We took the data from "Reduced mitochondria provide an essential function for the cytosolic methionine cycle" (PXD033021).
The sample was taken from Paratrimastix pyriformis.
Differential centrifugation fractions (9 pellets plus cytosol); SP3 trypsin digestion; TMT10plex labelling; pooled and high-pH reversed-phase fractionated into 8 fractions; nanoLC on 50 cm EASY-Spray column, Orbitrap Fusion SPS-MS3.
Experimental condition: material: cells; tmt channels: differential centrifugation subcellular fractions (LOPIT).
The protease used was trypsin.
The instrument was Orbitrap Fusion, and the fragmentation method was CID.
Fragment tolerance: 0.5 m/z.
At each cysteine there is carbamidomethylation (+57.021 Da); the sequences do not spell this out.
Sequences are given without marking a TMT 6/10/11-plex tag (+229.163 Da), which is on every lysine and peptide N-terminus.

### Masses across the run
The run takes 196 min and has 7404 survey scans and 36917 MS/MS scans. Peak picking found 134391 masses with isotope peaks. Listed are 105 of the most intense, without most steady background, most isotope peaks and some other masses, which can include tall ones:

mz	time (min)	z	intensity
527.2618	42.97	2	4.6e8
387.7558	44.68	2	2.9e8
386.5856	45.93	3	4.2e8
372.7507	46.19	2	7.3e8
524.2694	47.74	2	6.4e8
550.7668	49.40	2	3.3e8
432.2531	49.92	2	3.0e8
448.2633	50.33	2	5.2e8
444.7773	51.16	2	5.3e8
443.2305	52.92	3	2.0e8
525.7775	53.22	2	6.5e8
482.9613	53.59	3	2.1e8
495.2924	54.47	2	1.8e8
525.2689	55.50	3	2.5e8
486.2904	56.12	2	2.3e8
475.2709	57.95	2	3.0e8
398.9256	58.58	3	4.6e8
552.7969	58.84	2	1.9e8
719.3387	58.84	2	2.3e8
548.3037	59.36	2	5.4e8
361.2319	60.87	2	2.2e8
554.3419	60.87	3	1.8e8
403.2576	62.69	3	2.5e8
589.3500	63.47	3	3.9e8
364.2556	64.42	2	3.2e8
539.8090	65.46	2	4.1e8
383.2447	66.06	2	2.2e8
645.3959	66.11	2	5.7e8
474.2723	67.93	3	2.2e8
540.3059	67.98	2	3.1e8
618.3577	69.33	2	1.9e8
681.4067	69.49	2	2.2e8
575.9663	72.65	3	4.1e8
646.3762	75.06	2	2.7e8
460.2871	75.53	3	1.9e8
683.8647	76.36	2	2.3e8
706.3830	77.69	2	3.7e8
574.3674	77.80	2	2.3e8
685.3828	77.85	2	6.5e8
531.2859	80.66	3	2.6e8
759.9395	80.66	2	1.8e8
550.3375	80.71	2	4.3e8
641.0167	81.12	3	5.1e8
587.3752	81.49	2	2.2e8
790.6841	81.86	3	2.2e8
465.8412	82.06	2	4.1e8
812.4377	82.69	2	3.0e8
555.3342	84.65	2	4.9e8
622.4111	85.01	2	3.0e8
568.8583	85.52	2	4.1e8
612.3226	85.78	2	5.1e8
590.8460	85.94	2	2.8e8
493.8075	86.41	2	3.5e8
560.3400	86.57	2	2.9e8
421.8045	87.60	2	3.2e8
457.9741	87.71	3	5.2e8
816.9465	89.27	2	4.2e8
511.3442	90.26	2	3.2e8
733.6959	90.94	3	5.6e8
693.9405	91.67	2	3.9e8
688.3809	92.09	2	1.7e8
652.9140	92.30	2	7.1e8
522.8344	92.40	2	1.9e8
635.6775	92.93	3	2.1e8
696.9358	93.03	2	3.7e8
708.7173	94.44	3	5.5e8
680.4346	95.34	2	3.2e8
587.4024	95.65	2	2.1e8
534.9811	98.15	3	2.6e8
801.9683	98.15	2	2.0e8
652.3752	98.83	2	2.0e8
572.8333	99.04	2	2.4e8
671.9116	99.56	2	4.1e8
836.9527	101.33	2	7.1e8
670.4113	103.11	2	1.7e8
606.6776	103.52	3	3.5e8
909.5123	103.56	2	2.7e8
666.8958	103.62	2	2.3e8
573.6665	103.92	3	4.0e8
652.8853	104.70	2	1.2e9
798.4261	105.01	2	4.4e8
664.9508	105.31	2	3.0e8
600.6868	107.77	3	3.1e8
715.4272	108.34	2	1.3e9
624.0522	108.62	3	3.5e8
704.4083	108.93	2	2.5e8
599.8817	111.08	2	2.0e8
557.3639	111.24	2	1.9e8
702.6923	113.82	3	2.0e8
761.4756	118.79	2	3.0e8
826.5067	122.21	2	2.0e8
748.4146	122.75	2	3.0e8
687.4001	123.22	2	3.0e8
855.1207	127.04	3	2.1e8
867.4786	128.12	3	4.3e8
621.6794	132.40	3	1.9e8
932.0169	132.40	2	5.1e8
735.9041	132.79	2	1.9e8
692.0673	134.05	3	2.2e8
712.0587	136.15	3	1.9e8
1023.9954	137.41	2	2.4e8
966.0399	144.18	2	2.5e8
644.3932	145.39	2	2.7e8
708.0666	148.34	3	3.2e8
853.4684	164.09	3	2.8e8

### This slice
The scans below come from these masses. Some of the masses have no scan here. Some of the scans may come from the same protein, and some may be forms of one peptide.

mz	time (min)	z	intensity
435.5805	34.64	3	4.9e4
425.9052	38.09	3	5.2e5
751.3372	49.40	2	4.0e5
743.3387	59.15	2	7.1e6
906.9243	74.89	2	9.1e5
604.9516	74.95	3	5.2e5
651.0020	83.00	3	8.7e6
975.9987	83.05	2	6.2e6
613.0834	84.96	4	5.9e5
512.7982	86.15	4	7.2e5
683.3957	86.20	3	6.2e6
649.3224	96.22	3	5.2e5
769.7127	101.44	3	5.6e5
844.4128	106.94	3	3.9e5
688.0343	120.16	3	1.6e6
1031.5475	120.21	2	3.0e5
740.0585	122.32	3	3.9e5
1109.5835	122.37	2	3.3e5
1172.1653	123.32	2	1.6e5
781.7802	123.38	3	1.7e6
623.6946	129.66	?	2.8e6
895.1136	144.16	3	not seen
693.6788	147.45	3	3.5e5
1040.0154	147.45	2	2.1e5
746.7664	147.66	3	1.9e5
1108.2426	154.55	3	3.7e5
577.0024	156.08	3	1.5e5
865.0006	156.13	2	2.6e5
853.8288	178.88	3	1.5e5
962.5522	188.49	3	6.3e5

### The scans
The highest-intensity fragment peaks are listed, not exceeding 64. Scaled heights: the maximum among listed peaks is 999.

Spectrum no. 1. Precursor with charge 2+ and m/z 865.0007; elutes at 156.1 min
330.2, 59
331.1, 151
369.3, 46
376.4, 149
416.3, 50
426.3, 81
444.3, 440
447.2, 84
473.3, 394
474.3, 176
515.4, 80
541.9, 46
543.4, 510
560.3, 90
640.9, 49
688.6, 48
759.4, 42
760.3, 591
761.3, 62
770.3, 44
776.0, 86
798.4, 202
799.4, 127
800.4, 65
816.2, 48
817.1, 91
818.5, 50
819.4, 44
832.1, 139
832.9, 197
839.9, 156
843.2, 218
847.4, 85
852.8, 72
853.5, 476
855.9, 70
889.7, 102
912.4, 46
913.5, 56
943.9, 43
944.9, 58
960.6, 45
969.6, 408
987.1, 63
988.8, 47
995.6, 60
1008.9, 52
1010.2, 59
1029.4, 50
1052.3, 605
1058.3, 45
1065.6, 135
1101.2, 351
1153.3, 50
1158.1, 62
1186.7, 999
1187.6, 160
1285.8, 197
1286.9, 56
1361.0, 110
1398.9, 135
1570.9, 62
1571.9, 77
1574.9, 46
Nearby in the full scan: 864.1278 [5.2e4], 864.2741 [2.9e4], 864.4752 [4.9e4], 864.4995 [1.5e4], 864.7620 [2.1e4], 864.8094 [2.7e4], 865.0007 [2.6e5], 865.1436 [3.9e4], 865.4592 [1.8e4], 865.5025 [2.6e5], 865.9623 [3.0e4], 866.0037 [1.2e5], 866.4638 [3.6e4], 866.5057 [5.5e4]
Ions assigned:
- y10, 1186.7
- y6, 760.3
- b3, 543.4
- b2, 444.3
- b7, 969.6
- y11, 1285.8
- y10 iso1, 1187.6
- b1, 331.1
- y12, 1398.9
- b10, 1361.0
- b2-H2O, 426.3
- a3, 515.4
- y6 iso1, 761.3
- y11 iso1, 1286.9
- a2, 416.3
- y3, 369.3
Peptide candidates:
1) TLVPTLDLFMPPR (confidence 0.98)
From: Uncharacterized protein (PAPYR_4777, A0ABQ8UPI6)

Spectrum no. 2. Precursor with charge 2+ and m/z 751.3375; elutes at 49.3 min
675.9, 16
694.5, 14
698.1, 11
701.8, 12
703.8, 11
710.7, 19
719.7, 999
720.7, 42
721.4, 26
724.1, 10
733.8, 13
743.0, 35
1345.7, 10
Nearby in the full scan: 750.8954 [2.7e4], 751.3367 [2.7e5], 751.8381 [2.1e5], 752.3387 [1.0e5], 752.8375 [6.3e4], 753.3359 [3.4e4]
Ions assigned: none made
Peptide candidates:
1) M[+15.9949]MAAECAESTR (confidence 0.40)
2) MM[+15.9949]AAECAESTR (confidence 0.20)
Too few site-determining ions to place the modification firmly.
From: Adenosine kinase (PAPYR_5694, A0ABQ8UGW6), if the peptide is right

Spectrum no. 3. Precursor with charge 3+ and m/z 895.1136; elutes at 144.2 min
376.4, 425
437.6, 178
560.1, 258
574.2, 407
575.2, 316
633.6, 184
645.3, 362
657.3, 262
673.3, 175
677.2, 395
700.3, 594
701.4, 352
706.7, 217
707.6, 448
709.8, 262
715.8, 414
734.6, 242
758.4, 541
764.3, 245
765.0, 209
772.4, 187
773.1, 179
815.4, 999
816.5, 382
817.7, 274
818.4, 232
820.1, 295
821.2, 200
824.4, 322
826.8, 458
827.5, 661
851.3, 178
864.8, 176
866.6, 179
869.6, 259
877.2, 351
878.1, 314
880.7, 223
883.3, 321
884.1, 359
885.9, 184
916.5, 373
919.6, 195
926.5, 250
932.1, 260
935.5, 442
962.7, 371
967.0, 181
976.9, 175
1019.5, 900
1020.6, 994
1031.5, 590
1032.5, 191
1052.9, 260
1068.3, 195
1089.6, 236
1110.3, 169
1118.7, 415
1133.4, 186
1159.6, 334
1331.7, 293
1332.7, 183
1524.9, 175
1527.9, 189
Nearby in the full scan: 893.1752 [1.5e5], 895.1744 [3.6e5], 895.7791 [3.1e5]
Ions assigned:
- b5, 815.4
- y9, 1019.5
- b4, 700.3
- b7, 1031.5
- y6, 758.4
- y16^2+, 826.8
- y10, 1118.7
- y4, 574.2
- y12^2+, 677.2
- b5 iso1, 816.5
- b6, 916.5
- y8, 962.7
- y5, 645.3
- b4 iso1, 701.4
- b9, 1159.6
- b11, 1331.7
- b11-H2O^2+, 657.3
- b12^2+, 709.8
- y10^2+, 560.1
- y13^2+, 734.6
- y21-H2O^2+, 1089.6
- y16-NH3^2+ or y16-H2O^2+, 818.4
- b7 iso1, 1032.5
- y11^2+, 633.6
- b11 iso1, 1332.7
- y14, 1524.9
Peptide candidates:
1) EELVDTN[+0.9840]GAGDSFVGGFLAHYVR (confidence 0.95)
From: Adenosine kinase (PAPYR_5694, A0ABQ8UGW6)

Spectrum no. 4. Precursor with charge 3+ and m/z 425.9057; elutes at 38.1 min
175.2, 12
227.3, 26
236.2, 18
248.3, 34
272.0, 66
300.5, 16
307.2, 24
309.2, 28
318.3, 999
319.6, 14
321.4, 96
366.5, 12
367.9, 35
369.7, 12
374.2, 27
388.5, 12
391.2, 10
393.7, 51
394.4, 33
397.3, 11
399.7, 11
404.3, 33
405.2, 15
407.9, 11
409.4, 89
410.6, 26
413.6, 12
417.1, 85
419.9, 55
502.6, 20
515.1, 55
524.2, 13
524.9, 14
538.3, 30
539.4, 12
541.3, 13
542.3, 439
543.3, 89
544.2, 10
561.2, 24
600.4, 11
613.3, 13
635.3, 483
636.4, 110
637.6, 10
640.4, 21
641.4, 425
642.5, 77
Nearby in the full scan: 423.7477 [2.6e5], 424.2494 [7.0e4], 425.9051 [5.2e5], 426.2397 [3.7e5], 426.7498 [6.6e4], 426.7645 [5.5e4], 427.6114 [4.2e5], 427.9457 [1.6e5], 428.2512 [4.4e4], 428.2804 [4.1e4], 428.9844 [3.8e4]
Ions assigned:
- y5^2+, 318.3
- y5, 635.3
- b4, 542.3
- b5, 641.4
- y5 iso1, 636.4
- b5^2+, 321.4
- y3, 409.4
- b4 iso1, 543.3
- b5 iso1, 642.5
- y6^2+, 367.9
- y4, 538.3
- y5-H2O^2+, 309.2
- b2, 374.2
- y4 iso1, 539.4
Peptide candidates:
1) SGPAVPEHPR (confidence 0.99)
From: U3 small nucleolar RNA-interacting protein 2 (PAPYR_4354, A0ABQ8UQ03)

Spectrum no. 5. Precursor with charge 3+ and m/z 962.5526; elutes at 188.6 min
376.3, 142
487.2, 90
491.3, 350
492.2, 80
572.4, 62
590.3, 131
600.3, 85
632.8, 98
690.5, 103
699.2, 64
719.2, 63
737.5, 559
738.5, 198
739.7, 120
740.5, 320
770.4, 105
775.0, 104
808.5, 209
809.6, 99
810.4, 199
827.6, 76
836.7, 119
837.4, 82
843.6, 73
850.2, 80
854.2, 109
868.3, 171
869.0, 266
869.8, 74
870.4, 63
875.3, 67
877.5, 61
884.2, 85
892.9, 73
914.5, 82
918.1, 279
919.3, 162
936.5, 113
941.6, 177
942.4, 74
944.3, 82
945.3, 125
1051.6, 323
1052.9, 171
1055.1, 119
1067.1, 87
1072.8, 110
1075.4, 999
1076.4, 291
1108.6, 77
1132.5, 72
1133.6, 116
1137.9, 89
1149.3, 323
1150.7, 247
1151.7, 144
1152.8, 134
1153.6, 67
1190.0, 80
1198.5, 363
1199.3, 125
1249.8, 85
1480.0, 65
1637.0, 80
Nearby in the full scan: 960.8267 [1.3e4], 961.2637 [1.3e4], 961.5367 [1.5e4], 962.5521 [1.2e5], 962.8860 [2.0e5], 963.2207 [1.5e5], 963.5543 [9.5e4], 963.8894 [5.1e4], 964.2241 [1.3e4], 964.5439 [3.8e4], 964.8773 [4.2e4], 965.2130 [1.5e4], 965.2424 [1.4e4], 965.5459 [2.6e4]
Ions assigned:
- b20^2+, 1075.4
- y4, 737.5
- b22^2+, 1198.5
- y2, 491.3
- y7, 1051.6
- b17^2+, 918.1
- y8, 1150.7
- y5, 808.5
- y4 iso1, 738.5
- b8, 941.6
- y14^2+ or b16^2+, 868.3
- y1, 376.3
- y3, 590.3
- y8-NH3, 1133.6
- y6, 936.5
- b12^2+, 690.5
- y5 iso1, 809.6
- b4, 600.3
- y9, 1249.8
- y2 iso1, 492.2
- b15, 1637.0
- b7, 827.6
- b8 iso1, 942.4
- y8-H2O, 1132.5
Peptide candidates:
1) GSILGLGNPLLDVSAVVDQAFVDK (confidence 0.99)
From: Adenosine kinase (PAPYR_5694, A0ABQ8UGW6)

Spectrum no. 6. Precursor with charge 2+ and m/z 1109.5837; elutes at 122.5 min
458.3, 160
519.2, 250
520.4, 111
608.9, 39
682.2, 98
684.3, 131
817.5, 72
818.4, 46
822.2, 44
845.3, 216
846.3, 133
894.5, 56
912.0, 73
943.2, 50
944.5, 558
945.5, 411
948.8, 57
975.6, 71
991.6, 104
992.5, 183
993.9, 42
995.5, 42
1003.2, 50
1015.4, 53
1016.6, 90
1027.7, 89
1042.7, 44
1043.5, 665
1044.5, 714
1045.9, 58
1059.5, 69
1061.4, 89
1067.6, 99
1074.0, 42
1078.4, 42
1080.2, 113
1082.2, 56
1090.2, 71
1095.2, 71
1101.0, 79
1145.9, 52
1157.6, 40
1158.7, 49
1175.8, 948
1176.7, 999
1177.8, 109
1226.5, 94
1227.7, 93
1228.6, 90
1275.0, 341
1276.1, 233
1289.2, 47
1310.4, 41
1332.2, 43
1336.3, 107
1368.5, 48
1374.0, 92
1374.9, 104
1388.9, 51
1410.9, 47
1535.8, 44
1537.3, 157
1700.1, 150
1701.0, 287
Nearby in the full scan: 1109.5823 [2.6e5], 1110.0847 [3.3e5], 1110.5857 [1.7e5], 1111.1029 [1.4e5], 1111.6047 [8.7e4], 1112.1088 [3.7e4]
Ions assigned:
- y11, 1175.8
- b7, 1043.5
- b6, 944.5
- b6 iso1, 945.5
- y12, 1275.0
- b3, 519.2
- y12 iso1, 1276.1
- b5, 845.3
- y4, 458.3
- y15, 1700.1
- b5 iso1, 846.3
- y6, 684.3
- b3 iso1, 520.4
- y9, 991.6
- b4, 682.2
- b9, 1227.7
- y13, 1374.0
- b9 iso1, 1228.6
- a5, 817.5
- y8, 894.5
- a7, 1015.4
- y11-NH3, 1158.7
- y11-H2O, 1157.6
Peptide candidates:
1) SSDYYVVPSPPLPEPVSR (confidence 0.99)
From: Uncharacterized protein (PAPYR_4777, A0ABQ8UPI6)

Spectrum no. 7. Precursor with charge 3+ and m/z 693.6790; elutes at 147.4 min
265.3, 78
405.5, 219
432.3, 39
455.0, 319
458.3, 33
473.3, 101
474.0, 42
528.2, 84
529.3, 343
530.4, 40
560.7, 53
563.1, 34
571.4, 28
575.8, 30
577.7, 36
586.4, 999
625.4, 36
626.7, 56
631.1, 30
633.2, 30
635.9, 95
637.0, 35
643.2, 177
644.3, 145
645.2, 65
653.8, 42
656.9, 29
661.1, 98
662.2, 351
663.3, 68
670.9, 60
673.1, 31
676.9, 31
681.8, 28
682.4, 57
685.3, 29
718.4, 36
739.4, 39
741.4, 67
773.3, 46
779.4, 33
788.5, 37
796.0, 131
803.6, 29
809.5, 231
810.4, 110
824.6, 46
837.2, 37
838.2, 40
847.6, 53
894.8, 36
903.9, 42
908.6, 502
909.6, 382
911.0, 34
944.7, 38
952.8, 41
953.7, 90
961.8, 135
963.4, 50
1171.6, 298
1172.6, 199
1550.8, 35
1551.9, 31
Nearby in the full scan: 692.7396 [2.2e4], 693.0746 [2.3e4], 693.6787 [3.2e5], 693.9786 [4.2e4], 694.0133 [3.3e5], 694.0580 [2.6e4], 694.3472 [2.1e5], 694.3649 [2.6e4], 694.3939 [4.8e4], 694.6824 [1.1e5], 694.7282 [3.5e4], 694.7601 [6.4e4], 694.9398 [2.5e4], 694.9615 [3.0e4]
Ions assigned:
- y9^2+, 586.4
- b6, 908.6
- y4, 529.3
- b6^2+, 455.0
- y9, 1171.6
- b5, 809.5
- b5^2+, 405.5
- y9 iso1, 1172.6
- b5 iso1, 810.4
- y10^2+, 635.9
- y4^2+, 265.3
- y6, 773.3
- b12^2+, 824.6
- b9^2+, 653.8
- y4 iso1, 530.4
- y3, 432.3
- b10^2+, 718.4
- b11, 1550.8
- b11 iso1, 1551.9
Peptide candidates:
1) SFVVFVPDWEDPPCR (confidence 0.99)
From: Phosphorylated CTD-interacting factor 1 (PAPYR_10961, A0ABQ8U7Q3)

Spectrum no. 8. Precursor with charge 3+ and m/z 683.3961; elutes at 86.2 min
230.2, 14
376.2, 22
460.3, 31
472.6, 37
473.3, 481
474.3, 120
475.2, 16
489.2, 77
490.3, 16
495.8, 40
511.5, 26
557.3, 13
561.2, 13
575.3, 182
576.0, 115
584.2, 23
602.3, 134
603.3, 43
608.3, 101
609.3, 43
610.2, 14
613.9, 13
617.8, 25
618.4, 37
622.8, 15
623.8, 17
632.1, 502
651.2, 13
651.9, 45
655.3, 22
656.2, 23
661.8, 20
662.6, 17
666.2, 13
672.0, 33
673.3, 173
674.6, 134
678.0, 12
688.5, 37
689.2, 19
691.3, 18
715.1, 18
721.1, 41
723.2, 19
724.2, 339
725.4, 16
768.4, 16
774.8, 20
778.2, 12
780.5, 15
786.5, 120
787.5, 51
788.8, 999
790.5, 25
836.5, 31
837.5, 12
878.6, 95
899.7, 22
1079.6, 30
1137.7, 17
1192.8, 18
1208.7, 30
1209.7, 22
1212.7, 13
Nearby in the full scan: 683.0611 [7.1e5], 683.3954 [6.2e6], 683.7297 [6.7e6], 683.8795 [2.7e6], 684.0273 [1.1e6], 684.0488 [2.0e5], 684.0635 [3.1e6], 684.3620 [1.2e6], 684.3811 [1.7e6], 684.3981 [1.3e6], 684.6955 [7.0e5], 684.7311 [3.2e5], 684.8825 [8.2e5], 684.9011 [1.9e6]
Ions assigned:
- b12^2+, 788.8
- b9^2+, 632.1
- y2, 473.3
- b11^2+, 724.2
- b8^2+, 575.3
- y4, 673.3
- y3, 602.3
- y2 iso1, 474.3
- y5, 786.5
- b3, 608.3
- y5 iso1, 787.5
- y3 iso1, 603.3
- b3 iso1, 609.3
- y11^2+, 721.1
- b5, 836.5
- b7^2+, 511.5
- y3-H2O, 584.2
- y6, 899.7
- y4-H2O, 655.3
- y1, 376.2
- b5 iso1, 837.5
Peptide candidates:
1) HQIPMGQQILAEPK (confidence 0.99)
From: Adenosine kinase (PAPYR_5694, A0ABQ8UGW6)

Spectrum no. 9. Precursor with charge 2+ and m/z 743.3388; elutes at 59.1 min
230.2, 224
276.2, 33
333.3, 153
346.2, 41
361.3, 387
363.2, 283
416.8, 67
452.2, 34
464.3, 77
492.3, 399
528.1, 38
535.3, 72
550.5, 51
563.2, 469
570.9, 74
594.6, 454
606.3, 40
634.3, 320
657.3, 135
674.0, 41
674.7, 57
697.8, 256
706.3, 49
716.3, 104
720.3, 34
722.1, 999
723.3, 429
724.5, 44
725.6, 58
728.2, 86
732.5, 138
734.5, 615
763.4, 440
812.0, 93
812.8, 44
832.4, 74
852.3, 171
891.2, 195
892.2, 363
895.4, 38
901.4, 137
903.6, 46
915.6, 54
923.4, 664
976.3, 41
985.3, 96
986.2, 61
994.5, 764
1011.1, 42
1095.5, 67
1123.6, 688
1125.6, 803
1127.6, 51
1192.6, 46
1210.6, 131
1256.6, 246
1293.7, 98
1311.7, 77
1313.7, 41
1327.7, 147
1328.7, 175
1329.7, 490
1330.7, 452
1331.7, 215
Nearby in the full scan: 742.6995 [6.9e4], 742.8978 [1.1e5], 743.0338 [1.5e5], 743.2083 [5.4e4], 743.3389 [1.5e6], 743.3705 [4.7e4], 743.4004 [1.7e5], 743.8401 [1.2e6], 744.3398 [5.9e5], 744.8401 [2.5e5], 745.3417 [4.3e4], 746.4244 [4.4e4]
Ions assigned:
- y10, 1125.6
- y9 or b7, 994.5
- b8, 1123.6
- y8, 923.4
- parent-H2O^2+, 734.5
- y5 or b3, 563.2
- b5, 763.4
- y6, 723.3
- y4 or b2, 492.3
- b1, 361.3
- b4, 634.3
- y3, 363.2
- y7, 852.3
- a1, 333.3
- b9, 1210.6
- b10-H2O, 1293.7
- b10, 1311.7
- a2, 464.3
- a3, 535.3
- a8, 1095.5
- y6-NH3, 706.3
- b9-H2O, 1192.6
- y6 iso1, 724.5
- y3-NH3, 346.2
- a4, 606.3
- a6, 895.4
- y2, 276.2
Peptide candidates:
1) MMAAECAESTR (confidence 0.99)
From: Adenosine kinase (PAPYR_5694, A0ABQ8UGW6)

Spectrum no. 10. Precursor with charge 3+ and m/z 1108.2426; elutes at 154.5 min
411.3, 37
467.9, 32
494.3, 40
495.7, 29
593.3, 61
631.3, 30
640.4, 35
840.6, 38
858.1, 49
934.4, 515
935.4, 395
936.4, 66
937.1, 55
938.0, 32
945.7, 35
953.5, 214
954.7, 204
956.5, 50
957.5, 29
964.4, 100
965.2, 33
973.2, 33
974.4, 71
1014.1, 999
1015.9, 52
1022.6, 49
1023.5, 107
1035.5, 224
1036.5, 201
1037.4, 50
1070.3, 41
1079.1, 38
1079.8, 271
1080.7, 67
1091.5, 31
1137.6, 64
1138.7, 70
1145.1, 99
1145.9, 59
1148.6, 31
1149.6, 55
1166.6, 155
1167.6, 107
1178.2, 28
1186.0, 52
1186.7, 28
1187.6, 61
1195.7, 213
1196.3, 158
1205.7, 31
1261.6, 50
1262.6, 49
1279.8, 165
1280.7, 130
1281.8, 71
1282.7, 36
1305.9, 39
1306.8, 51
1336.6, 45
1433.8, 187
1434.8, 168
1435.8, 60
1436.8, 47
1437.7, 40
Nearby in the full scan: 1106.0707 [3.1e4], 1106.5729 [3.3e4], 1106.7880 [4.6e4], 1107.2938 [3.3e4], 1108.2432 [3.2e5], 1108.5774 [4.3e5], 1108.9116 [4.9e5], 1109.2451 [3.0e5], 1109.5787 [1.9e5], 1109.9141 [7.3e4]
Ions assigned:
- y6, 934.4
- y6 iso1, 935.4
- y7, 1035.5
- b6, 953.5
- b11, 1433.8
- b11 iso1, 1434.8
- y9, 1279.8
- y8, 1166.6
- y9 iso1, 1280.7
- y8 iso1, 1167.6
- b19^2+, 1145.1
- b8, 1137.6
- y3, 593.3
- y8-NH3, 1149.6
- b14^2+, 858.1
- b5, 840.6
- b18^2+, 1079.1
- y9^2+, 640.4
- y15^2+, 945.7
- b16^2+, 973.2
- y6^2+, 467.9
- y8-H2O, 1148.6
Peptide candidates:
1) YYGLNLPSPAQPALETVIMTPDECGK (confidence 0.90)
From: K+ channel tetramerization subfamily protein (PAPYR_6310, A0ABQ8UHZ4)

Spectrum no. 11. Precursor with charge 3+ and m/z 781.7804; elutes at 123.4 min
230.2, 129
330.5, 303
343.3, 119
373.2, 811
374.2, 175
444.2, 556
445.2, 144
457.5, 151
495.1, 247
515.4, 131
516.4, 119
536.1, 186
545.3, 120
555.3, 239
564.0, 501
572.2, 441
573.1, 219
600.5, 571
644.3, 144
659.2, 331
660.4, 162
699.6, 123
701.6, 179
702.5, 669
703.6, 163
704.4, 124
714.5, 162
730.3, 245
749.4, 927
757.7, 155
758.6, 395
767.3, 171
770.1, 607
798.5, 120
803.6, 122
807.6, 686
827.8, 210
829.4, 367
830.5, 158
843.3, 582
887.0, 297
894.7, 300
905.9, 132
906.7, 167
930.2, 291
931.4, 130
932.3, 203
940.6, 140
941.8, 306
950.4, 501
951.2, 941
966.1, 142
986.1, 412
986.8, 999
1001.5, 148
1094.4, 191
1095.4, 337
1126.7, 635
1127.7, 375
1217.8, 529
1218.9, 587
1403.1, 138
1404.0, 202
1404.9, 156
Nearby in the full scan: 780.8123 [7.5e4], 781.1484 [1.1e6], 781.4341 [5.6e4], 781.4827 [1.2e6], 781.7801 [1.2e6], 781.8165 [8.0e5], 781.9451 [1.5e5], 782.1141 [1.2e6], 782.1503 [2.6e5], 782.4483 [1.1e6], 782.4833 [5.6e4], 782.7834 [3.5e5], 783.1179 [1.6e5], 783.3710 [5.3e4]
Ions assigned:
- y3, 373.2
- b13^2+, 807.6
- b4, 702.5
- y12, 1126.7
- b14^2+, 843.3
- y4, 444.2
- b9, 1217.8
- y12^2+, 564.0
- b17^2+, 950.4
- y6, 572.2
- b18^2+, 986.1
- y12 iso1, 1127.7
- y9, 829.4
- y7, 659.2
- b17-H2O^2+, 941.8
- y8, 730.3
- b3 or y6-NH3, 555.3
- y6 iso1, 573.1
- y3 iso1, 374.2
- b4 iso1, 703.6
- y7 iso1, 660.4
- y9 iso1, 830.5
- y20^2+, 1001.5
- y4 iso1, 445.2
- y11^2+ or y5, 515.4
- b11-H2O^2+, 699.6
- b5, 803.6
- b13-H2O^2+, 798.5
- b1, 343.3
Peptide candidates:
1) LVIFTQGTQPTVVASGAAPTR (confidence 0.99)
From: Adenosine kinase (PAPYR_5694, A0ABQ8UGW6)

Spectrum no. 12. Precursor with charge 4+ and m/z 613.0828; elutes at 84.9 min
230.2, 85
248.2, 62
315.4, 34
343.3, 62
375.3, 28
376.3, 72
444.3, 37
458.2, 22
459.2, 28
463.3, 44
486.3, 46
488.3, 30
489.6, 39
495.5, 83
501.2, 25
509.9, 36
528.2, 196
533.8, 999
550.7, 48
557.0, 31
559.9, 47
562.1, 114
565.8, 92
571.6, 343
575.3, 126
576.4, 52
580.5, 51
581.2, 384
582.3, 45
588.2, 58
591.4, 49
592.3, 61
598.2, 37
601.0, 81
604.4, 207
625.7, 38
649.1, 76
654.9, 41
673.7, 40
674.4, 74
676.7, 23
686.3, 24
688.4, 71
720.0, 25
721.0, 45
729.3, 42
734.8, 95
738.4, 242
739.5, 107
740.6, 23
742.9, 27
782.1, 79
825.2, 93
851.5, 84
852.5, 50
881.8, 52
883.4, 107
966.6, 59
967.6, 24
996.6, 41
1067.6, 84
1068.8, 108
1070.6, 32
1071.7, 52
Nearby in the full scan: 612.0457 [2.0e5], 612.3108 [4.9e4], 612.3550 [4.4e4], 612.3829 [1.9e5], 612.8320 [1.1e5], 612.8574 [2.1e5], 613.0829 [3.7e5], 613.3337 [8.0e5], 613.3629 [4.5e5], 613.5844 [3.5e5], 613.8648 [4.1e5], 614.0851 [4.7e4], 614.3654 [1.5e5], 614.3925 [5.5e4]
Ions assigned: none made
Peptide candidates: not identified

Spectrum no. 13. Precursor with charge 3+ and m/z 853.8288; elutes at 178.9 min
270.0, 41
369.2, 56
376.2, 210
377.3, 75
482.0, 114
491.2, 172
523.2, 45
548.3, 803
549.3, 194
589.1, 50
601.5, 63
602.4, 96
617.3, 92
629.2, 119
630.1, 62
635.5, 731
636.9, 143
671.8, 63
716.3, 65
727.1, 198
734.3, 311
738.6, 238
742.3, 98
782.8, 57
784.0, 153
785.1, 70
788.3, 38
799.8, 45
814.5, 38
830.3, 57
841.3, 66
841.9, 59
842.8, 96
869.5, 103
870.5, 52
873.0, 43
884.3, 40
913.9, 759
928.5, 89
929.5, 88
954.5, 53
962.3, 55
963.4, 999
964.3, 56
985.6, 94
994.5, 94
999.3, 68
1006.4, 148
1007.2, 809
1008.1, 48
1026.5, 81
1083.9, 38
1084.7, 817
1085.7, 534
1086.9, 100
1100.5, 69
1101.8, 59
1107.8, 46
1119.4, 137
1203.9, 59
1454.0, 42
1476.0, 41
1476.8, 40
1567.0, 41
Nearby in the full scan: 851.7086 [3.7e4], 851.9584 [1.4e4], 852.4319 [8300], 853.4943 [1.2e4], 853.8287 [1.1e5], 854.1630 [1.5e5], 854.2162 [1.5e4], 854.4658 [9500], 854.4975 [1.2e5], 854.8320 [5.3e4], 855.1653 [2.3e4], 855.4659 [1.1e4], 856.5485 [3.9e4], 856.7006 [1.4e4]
Ions assigned:
- b16^2+, 963.4
- b8, 1084.7
- y3, 548.3
- b15^2+, 913.9
- y4, 635.5
- b8 iso1, 1085.7
- y5, 734.3
- y12^2+, 738.6
- y1, 376.2
- b12^2+, 727.1
- y3 iso1, 549.3
- y2, 491.2
- b17^2+, 1006.4
- b7, 985.6
- y7, 994.5
- y4-H2O, 617.3
- y1 iso1, 377.3
- y8, 1107.8
Peptide candidates:
1) TILAEDLVPGDVIFLVSGDK (confidence 0.99)
From: Ion-transporting P-type ATPase (PAPYR_1579, A0ABQ8USS9)

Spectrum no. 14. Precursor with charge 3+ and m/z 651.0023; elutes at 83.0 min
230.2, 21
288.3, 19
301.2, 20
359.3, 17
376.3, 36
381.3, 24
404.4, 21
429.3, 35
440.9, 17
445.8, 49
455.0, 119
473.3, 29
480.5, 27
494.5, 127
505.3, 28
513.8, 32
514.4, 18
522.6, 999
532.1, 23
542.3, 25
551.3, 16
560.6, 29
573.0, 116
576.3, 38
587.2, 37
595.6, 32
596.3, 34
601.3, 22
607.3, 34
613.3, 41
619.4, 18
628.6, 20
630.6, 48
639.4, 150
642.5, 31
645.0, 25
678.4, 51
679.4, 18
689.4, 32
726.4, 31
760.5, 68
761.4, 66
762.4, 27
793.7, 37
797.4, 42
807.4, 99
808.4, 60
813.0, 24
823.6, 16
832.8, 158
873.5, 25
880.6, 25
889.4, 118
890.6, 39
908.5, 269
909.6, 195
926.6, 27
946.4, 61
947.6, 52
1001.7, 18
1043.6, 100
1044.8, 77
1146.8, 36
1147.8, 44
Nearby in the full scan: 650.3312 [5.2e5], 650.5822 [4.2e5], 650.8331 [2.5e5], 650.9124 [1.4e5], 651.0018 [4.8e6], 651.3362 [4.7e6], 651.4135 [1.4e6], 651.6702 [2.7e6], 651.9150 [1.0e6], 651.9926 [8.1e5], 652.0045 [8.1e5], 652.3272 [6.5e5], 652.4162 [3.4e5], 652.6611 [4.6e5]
Ions assigned:
- y10^2+, 522.6
- b6, 908.5
- b6 iso1, 909.6
- b14^2+, 832.8
- b6^2+, 455.0
- y8, 889.4
- y11^2+, 573.0
- y10, 1043.6
- b5, 807.4
- y10 iso1, 1044.8
- y9, 946.4
- b5 iso1, 808.4
- b4, 678.4
- y8 iso1, 890.6
- b3, 607.3
- y4, 473.3
- y5, 601.3
- b4 iso1, 679.4
Peptide candidates:
1) YTLAETPGGACQNAIR (confidence 0.99)
From: Adenosine kinase (PAPYR_5694, A0ABQ8UGW6)

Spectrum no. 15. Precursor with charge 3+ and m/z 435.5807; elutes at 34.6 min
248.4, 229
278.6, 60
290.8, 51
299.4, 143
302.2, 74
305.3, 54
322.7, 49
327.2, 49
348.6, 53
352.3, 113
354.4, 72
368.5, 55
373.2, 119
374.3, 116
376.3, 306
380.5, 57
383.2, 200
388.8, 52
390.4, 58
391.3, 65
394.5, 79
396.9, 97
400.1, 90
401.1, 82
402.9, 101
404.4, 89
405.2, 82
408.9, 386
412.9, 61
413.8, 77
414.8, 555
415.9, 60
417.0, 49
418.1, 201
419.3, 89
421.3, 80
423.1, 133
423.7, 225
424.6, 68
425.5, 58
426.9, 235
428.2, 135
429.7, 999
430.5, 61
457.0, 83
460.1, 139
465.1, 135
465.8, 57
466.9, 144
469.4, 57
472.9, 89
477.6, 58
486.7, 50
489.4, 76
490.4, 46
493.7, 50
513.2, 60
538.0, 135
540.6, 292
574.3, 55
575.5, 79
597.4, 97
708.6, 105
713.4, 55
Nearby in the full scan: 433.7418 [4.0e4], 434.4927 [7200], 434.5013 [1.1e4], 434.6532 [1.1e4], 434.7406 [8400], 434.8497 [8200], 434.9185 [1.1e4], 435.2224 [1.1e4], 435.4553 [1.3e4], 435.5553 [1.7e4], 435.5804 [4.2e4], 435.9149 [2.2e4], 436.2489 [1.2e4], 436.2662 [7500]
Ions assigned: none made
Peptide candidates: not identified

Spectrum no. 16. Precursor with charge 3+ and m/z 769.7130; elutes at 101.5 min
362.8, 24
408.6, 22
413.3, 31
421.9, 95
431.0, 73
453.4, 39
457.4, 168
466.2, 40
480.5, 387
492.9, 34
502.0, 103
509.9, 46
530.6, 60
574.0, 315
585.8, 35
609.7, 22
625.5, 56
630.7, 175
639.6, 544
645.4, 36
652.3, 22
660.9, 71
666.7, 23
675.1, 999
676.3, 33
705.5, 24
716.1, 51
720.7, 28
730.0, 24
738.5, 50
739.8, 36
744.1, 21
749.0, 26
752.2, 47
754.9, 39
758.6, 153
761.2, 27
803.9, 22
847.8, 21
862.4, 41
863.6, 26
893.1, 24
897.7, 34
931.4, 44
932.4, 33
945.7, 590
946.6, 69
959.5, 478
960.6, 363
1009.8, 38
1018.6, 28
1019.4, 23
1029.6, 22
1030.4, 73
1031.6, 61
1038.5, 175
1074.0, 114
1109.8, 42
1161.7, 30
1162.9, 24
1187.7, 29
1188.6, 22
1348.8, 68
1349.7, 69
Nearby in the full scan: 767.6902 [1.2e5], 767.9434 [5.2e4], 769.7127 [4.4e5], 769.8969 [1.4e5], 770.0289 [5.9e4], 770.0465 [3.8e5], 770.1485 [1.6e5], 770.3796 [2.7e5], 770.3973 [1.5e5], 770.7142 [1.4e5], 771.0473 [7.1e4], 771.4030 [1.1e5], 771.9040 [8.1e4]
Ions assigned:
- b9^2+, 675.1
- b8^2+, 639.6
- y8, 959.5
- y8^2+, 480.5
- y8 iso1, 960.6
- b7^2+, 574.0
- b8-H2O^2+ or b8-NH3^2+, 630.7
- y9, 1030.4
- b9 iso1, 1349.7
- b9, 1348.8
- y9 iso1, 1031.6
- y7, 862.4
- y11^2+, 645.4
- y10, 1161.7
- b6, 1018.6
- y10 iso1, 1162.9
- b13^2+, 893.1
- b6 iso1, 1019.4
- y5, 652.3
Peptide candidates:
1) HCNTYLQMAPPLESFNR (confidence 0.99)
From: Phosphorylated CTD-interacting factor 1 (PAPYR_10961, A0ABQ8U7Q3)

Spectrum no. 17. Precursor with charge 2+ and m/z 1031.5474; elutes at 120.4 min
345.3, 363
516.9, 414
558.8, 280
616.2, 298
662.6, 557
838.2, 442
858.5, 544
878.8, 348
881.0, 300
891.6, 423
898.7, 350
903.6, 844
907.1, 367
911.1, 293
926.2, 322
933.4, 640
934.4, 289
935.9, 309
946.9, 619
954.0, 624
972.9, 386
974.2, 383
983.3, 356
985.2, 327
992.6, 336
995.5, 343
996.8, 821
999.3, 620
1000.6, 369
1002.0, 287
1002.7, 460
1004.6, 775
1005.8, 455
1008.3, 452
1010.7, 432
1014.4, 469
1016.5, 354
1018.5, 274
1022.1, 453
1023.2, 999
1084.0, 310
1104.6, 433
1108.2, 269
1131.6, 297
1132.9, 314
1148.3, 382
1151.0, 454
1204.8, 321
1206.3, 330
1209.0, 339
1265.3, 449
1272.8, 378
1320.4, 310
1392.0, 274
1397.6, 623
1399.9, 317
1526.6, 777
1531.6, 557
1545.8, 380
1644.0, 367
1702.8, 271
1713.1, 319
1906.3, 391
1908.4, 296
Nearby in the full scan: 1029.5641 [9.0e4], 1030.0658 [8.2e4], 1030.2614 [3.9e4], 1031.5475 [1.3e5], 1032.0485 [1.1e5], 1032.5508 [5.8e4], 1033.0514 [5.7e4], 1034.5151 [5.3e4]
Ions assigned:
- y6, 903.6
- y4, 662.6
- b6, 858.5
- y11, 1545.8
- b9, 1272.8
- b1, 345.3
- y8, 1204.8
- b4, 616.2
- a8, 1131.6
- y7, 1018.5
Peptide candidates:
1) DGDVLEWDLQTGQK (confidence 0.99)
From: U3 small nucleolar RNA-interacting protein 2 (PAPYR_4354, A0ABQ8UQ03)

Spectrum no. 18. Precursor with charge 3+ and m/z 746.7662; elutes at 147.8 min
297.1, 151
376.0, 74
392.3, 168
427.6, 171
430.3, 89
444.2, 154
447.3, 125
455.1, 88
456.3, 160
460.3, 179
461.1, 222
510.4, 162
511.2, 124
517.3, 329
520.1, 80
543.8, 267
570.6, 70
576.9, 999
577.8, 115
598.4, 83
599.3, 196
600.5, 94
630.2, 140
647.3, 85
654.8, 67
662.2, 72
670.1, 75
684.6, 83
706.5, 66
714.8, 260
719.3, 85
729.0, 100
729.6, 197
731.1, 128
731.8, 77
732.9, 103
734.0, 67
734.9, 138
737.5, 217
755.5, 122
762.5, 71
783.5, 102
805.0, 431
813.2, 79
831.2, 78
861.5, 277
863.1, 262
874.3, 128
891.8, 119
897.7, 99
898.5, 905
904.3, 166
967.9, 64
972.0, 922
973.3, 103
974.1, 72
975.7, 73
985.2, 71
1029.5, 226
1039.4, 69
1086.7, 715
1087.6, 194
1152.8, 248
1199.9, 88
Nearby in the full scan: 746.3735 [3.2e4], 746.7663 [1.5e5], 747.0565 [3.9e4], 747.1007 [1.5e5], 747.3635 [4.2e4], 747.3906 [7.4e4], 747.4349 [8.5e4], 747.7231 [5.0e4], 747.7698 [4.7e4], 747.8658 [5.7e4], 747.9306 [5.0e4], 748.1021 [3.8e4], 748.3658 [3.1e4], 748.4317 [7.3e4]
Ions assigned:
- b11^2+, 576.9
- y10, 1086.7
- b15^2+, 805.0
- y5, 517.3
- b16^2+, 861.5
- y10^2+, 543.8
- b11, 1152.8
- y7, 729.6
- y10 iso1, 1087.6
- y4, 460.3
- b14^2+ or a7, 755.5
- b7, 783.5
- b2, 430.3
- y11, 1199.9
- b4, 598.4
Peptide candidates:
1) TVPAAGGAGQLPFIVLGGDIR (confidence 0.90)
From: G-protein coupled receptors family 2 profile 2 domain-containing protein (PAPYR_12531, A0ABQ8U1Q1)

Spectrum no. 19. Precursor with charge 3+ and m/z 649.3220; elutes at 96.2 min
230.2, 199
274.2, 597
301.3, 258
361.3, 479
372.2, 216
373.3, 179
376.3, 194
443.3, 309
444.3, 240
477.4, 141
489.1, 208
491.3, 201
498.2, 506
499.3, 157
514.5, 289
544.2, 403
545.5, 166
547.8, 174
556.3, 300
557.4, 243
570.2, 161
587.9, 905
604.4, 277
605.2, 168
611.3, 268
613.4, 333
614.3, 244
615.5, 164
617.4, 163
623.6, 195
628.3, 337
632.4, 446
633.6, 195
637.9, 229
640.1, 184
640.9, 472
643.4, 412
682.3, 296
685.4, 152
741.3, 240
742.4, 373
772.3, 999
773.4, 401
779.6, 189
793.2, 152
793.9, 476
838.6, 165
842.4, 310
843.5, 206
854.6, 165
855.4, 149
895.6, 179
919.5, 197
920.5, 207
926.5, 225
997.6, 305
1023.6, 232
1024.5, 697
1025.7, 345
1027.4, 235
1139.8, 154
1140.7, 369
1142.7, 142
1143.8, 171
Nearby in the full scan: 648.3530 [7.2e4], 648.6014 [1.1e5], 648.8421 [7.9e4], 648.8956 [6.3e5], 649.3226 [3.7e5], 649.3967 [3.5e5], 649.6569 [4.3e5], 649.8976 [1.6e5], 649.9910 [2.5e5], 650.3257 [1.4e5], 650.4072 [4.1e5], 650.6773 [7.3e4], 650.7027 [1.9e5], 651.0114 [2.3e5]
Ions assigned:
- b5, 772.3
- y9^2+, 587.9
- y3, 498.2
- y2, 361.3
- b12^2+, 793.9
- b3, 544.2
- b5 iso1, 773.4
- y6, 842.4
- y5, 682.3
- y8^2+, 514.5
- y4, 611.3
- b1, 301.3
- y8, 1027.4
- y6 iso1, 843.5
- b6, 919.5
- y3 iso1, 499.3
Peptide candidates:
1) ADQVEFGQCALHWR (confidence 0.99)
From: U3 small nucleolar RNA-interacting protein 2 (PAPYR_4354, A0ABQ8UQ03)

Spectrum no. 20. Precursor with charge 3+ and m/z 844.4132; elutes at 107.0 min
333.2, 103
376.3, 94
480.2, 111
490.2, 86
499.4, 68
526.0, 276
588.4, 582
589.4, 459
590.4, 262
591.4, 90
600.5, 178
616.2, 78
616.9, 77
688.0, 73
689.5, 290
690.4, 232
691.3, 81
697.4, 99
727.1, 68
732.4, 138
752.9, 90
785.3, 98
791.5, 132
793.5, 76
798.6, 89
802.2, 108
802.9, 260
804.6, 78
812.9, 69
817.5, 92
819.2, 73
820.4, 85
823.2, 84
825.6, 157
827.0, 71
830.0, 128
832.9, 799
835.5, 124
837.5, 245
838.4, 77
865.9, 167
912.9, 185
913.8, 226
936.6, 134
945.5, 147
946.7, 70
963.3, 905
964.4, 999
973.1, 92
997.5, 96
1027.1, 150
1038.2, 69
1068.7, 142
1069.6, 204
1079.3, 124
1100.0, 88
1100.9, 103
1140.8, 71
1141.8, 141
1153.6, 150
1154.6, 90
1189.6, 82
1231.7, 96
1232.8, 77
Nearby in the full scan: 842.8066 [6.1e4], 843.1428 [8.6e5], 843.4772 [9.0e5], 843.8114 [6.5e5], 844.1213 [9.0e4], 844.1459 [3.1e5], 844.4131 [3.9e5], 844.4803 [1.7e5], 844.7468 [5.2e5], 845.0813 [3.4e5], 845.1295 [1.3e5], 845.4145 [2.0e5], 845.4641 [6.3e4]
Ions assigned:
- y8, 837.5
- b4, 600.5
- b6, 825.6
- y11, 1153.6
- b9, 1068.7
- y13^2+, 732.4
- y9, 936.6
- y4, 480.2
- y3, 333.2
- b10, 1231.7
- b8, 997.5
- y11 iso1, 1154.6
- b13^2+, 798.6
- b19^2+, 1100.0
- y8-NH3, 820.4
- y8 iso1, 838.4
- b10 iso1, 1232.8
- b3, 499.4
Peptide candidates:
1) VLGTPQATAYM[+15.9949]GCVGNDAFGTR (confidence 0.90)
From: Adenosine kinase (PAPYR_5694, A0ABQ8UGW6)

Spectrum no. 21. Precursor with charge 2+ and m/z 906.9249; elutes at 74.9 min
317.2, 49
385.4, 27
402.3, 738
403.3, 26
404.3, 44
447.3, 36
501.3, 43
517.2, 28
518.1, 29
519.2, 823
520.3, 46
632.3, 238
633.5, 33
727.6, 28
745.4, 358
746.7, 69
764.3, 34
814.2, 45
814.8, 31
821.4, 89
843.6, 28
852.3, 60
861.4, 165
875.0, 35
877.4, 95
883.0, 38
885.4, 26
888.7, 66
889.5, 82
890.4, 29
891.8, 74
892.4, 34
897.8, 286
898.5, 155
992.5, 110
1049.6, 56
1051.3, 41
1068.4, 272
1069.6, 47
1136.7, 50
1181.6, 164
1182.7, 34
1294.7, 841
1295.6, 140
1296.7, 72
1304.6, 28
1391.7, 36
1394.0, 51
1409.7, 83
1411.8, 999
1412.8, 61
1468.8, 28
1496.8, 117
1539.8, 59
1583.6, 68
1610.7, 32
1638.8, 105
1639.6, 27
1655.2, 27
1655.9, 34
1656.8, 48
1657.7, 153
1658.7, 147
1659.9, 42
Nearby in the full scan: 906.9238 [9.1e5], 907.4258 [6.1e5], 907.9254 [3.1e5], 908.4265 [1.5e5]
Ions assigned:
- b11, 1411.8
- y12, 1294.7
- b3, 519.2
- y4, 402.3
- b5, 745.4
- parent-H2O^2+, 897.8
- y10, 1068.4
- b4, 632.3
- y11, 1181.6
- y12 iso1, 1295.6
- y14, 1496.8
- b7, 992.5
- b14, 1638.8
- y8, 821.4
- y13, 1409.7
- b10, 1296.7
- b11 iso1, 1412.8
- b13, 1539.8
- b8, 1049.6
- b9, 1136.7
- b1, 317.2
- y10 iso1, 1069.6
- b3 iso1, 520.3
- b2, 404.3
- b3-H2O, 501.3
- y13-H2O, 1391.7
- y11 iso1, 1182.7
- y7, 764.3
- b12, 1468.8
- b5-H2O, 727.6
- b14 iso1, 1639.6
- y4 iso1, 403.3
Peptide candidates:
1) SSDLLCSGSCDGAVR (confidence 0.99)
From: U3 small nucleolar RNA-interacting protein 2 (PAPYR_4354, A0ABQ8UQ03)

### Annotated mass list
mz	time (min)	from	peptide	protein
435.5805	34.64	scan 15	not assigned	-
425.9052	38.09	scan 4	SGPAVPEHPR	U3 small nucleolar RNA-interacting protein 2 (A0ABQ8UQ03)
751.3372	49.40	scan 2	M[+15.9949]MAAECAESTR (only a guess)	Adenosine kinase (A0ABQ8UGW6), if the peptide is right
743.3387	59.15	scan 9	MMAAECAESTR	Adenosine kinase (A0ABQ8UGW6)
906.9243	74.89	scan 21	SSDLLCSGSCDGAVR	U3 small nucleolar RNA-interacting protein 2 (A0ABQ8UQ03)
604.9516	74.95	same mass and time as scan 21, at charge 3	SSDLLCSGSCDGAVR	U3 small nucleolar RNA-interacting protein 2 (A0ABQ8UQ03)
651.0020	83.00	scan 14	YTLAETPGGACQNAIR	Adenosine kinase (A0ABQ8UGW6)
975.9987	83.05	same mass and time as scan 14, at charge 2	YTLAETPGGACQNAIR	Adenosine kinase (A0ABQ8UGW6)
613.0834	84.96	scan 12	not assigned	-
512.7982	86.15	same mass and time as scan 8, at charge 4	HQIPMGQQILAEPK	Adenosine kinase (A0ABQ8UGW6)
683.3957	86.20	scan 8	HQIPMGQQILAEPK	Adenosine kinase (A0ABQ8UGW6)
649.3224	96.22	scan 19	ADQVEFGQCALHWR	U3 small nucleolar RNA-interacting protein 2 (A0ABQ8UQ03)
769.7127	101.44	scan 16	HCNTYLQMAPPLESFNR	Phosphorylated CTD-interacting factor 1 (A0ABQ8U7Q3)
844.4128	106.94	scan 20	VLGTPQATAYM[+15.9949]GCVGNDAFGTR	Adenosine kinase (A0ABQ8UGW6)
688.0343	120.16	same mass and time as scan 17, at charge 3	DGDVLEWDLQTGQK	U3 small nucleolar RNA-interacting protein 2 (A0ABQ8UQ03)
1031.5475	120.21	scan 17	DGDVLEWDLQTGQK	U3 small nucleolar RNA-interacting protein 2 (A0ABQ8UQ03)
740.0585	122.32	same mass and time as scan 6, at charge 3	SSDYYVVPSPPLPEPVSR	Uncharacterized protein (A0ABQ8UPI6)
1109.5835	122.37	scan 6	SSDYYVVPSPPLPEPVSR	Uncharacterized protein (A0ABQ8UPI6)
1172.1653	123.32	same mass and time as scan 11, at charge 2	LVIFTQGTQPTVVASGAAPTR	Adenosine kinase (A0ABQ8UGW6)
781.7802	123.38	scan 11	LVIFTQGTQPTVVASGAAPTR	Adenosine kinase (A0ABQ8UGW6)
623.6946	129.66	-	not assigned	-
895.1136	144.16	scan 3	EELVDTN[+0.9840]GAGDSFVGGFLAHYVR	Adenosine kinase (A0ABQ8UGW6)
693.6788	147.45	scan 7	SFVVFVPDWEDPPCR	Phosphorylated CTD-interacting factor 1 (A0ABQ8U7Q3)
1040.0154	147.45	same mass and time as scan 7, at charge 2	SFVVFVPDWEDPPCR	Phosphorylated CTD-interacting factor 1 (A0ABQ8U7Q3)
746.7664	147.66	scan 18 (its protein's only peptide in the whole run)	TVPAAGGAGQLPFIVLGGDIR	G-protein coupled receptors family 2 profile 2 domain-containing protein (A0ABQ8U1Q1) (rests on one peptide)
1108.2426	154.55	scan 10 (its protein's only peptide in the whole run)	YYGLNLPSPAQPALETVIMTPDECGK	K+ channel tetramerization subfamily protein (A0ABQ8UHZ4) (rests on one peptide)
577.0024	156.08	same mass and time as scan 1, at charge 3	TLVPTLDLFMPPR	Uncharacterized protein (A0ABQ8UPI6)
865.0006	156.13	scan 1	TLVPTLDLFMPPR	Uncharacterized protein (A0ABQ8UPI6)
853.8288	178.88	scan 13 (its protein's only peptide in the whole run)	TILAEDLVPGDVIFLVSGDK	Ion-transporting P-type ATPase (A0ABQ8USS9) (rests on one peptide)
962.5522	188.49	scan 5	GSILGLGNPLLDVSAVVDQAFVDK	Adenosine kinase (A0ABQ8UGW6)

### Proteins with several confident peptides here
- Scans 1 and 6: 2 peptides of Uncharacterized protein (PAPYR_4777, A0ABQ8UPI6). These scans cover residues 191-208 and 629-641 of its 916 residues.
- Scans 3, 5, 8, 9, 11, 14 and 20: 7 peptides of Adenosine kinase (PAPYR_5694, A0ABQ8UGW6). These scans cover residues 8-45, 57-72, 77-98, 180-190, 265-285 and 295-317 of its 344 residues. Scan 2 may belong here too.
- Scans 4, 17, 19 and 21: 4 peptides of U3 small nucleolar RNA-interacting protein 2 (PAPYR_4354, A0ABQ8UQ03). These scans cover residues 69-82, 105-118, 308-317 and 349-363 of its 578 residues.
- Scans 7 and 16: 2 peptides of Phosphorylated CTD-interacting factor 1 (PAPYR_10961, A0ABQ8U7Q3). These scans cover residues 58-74 and 663-677 of its 866 residues.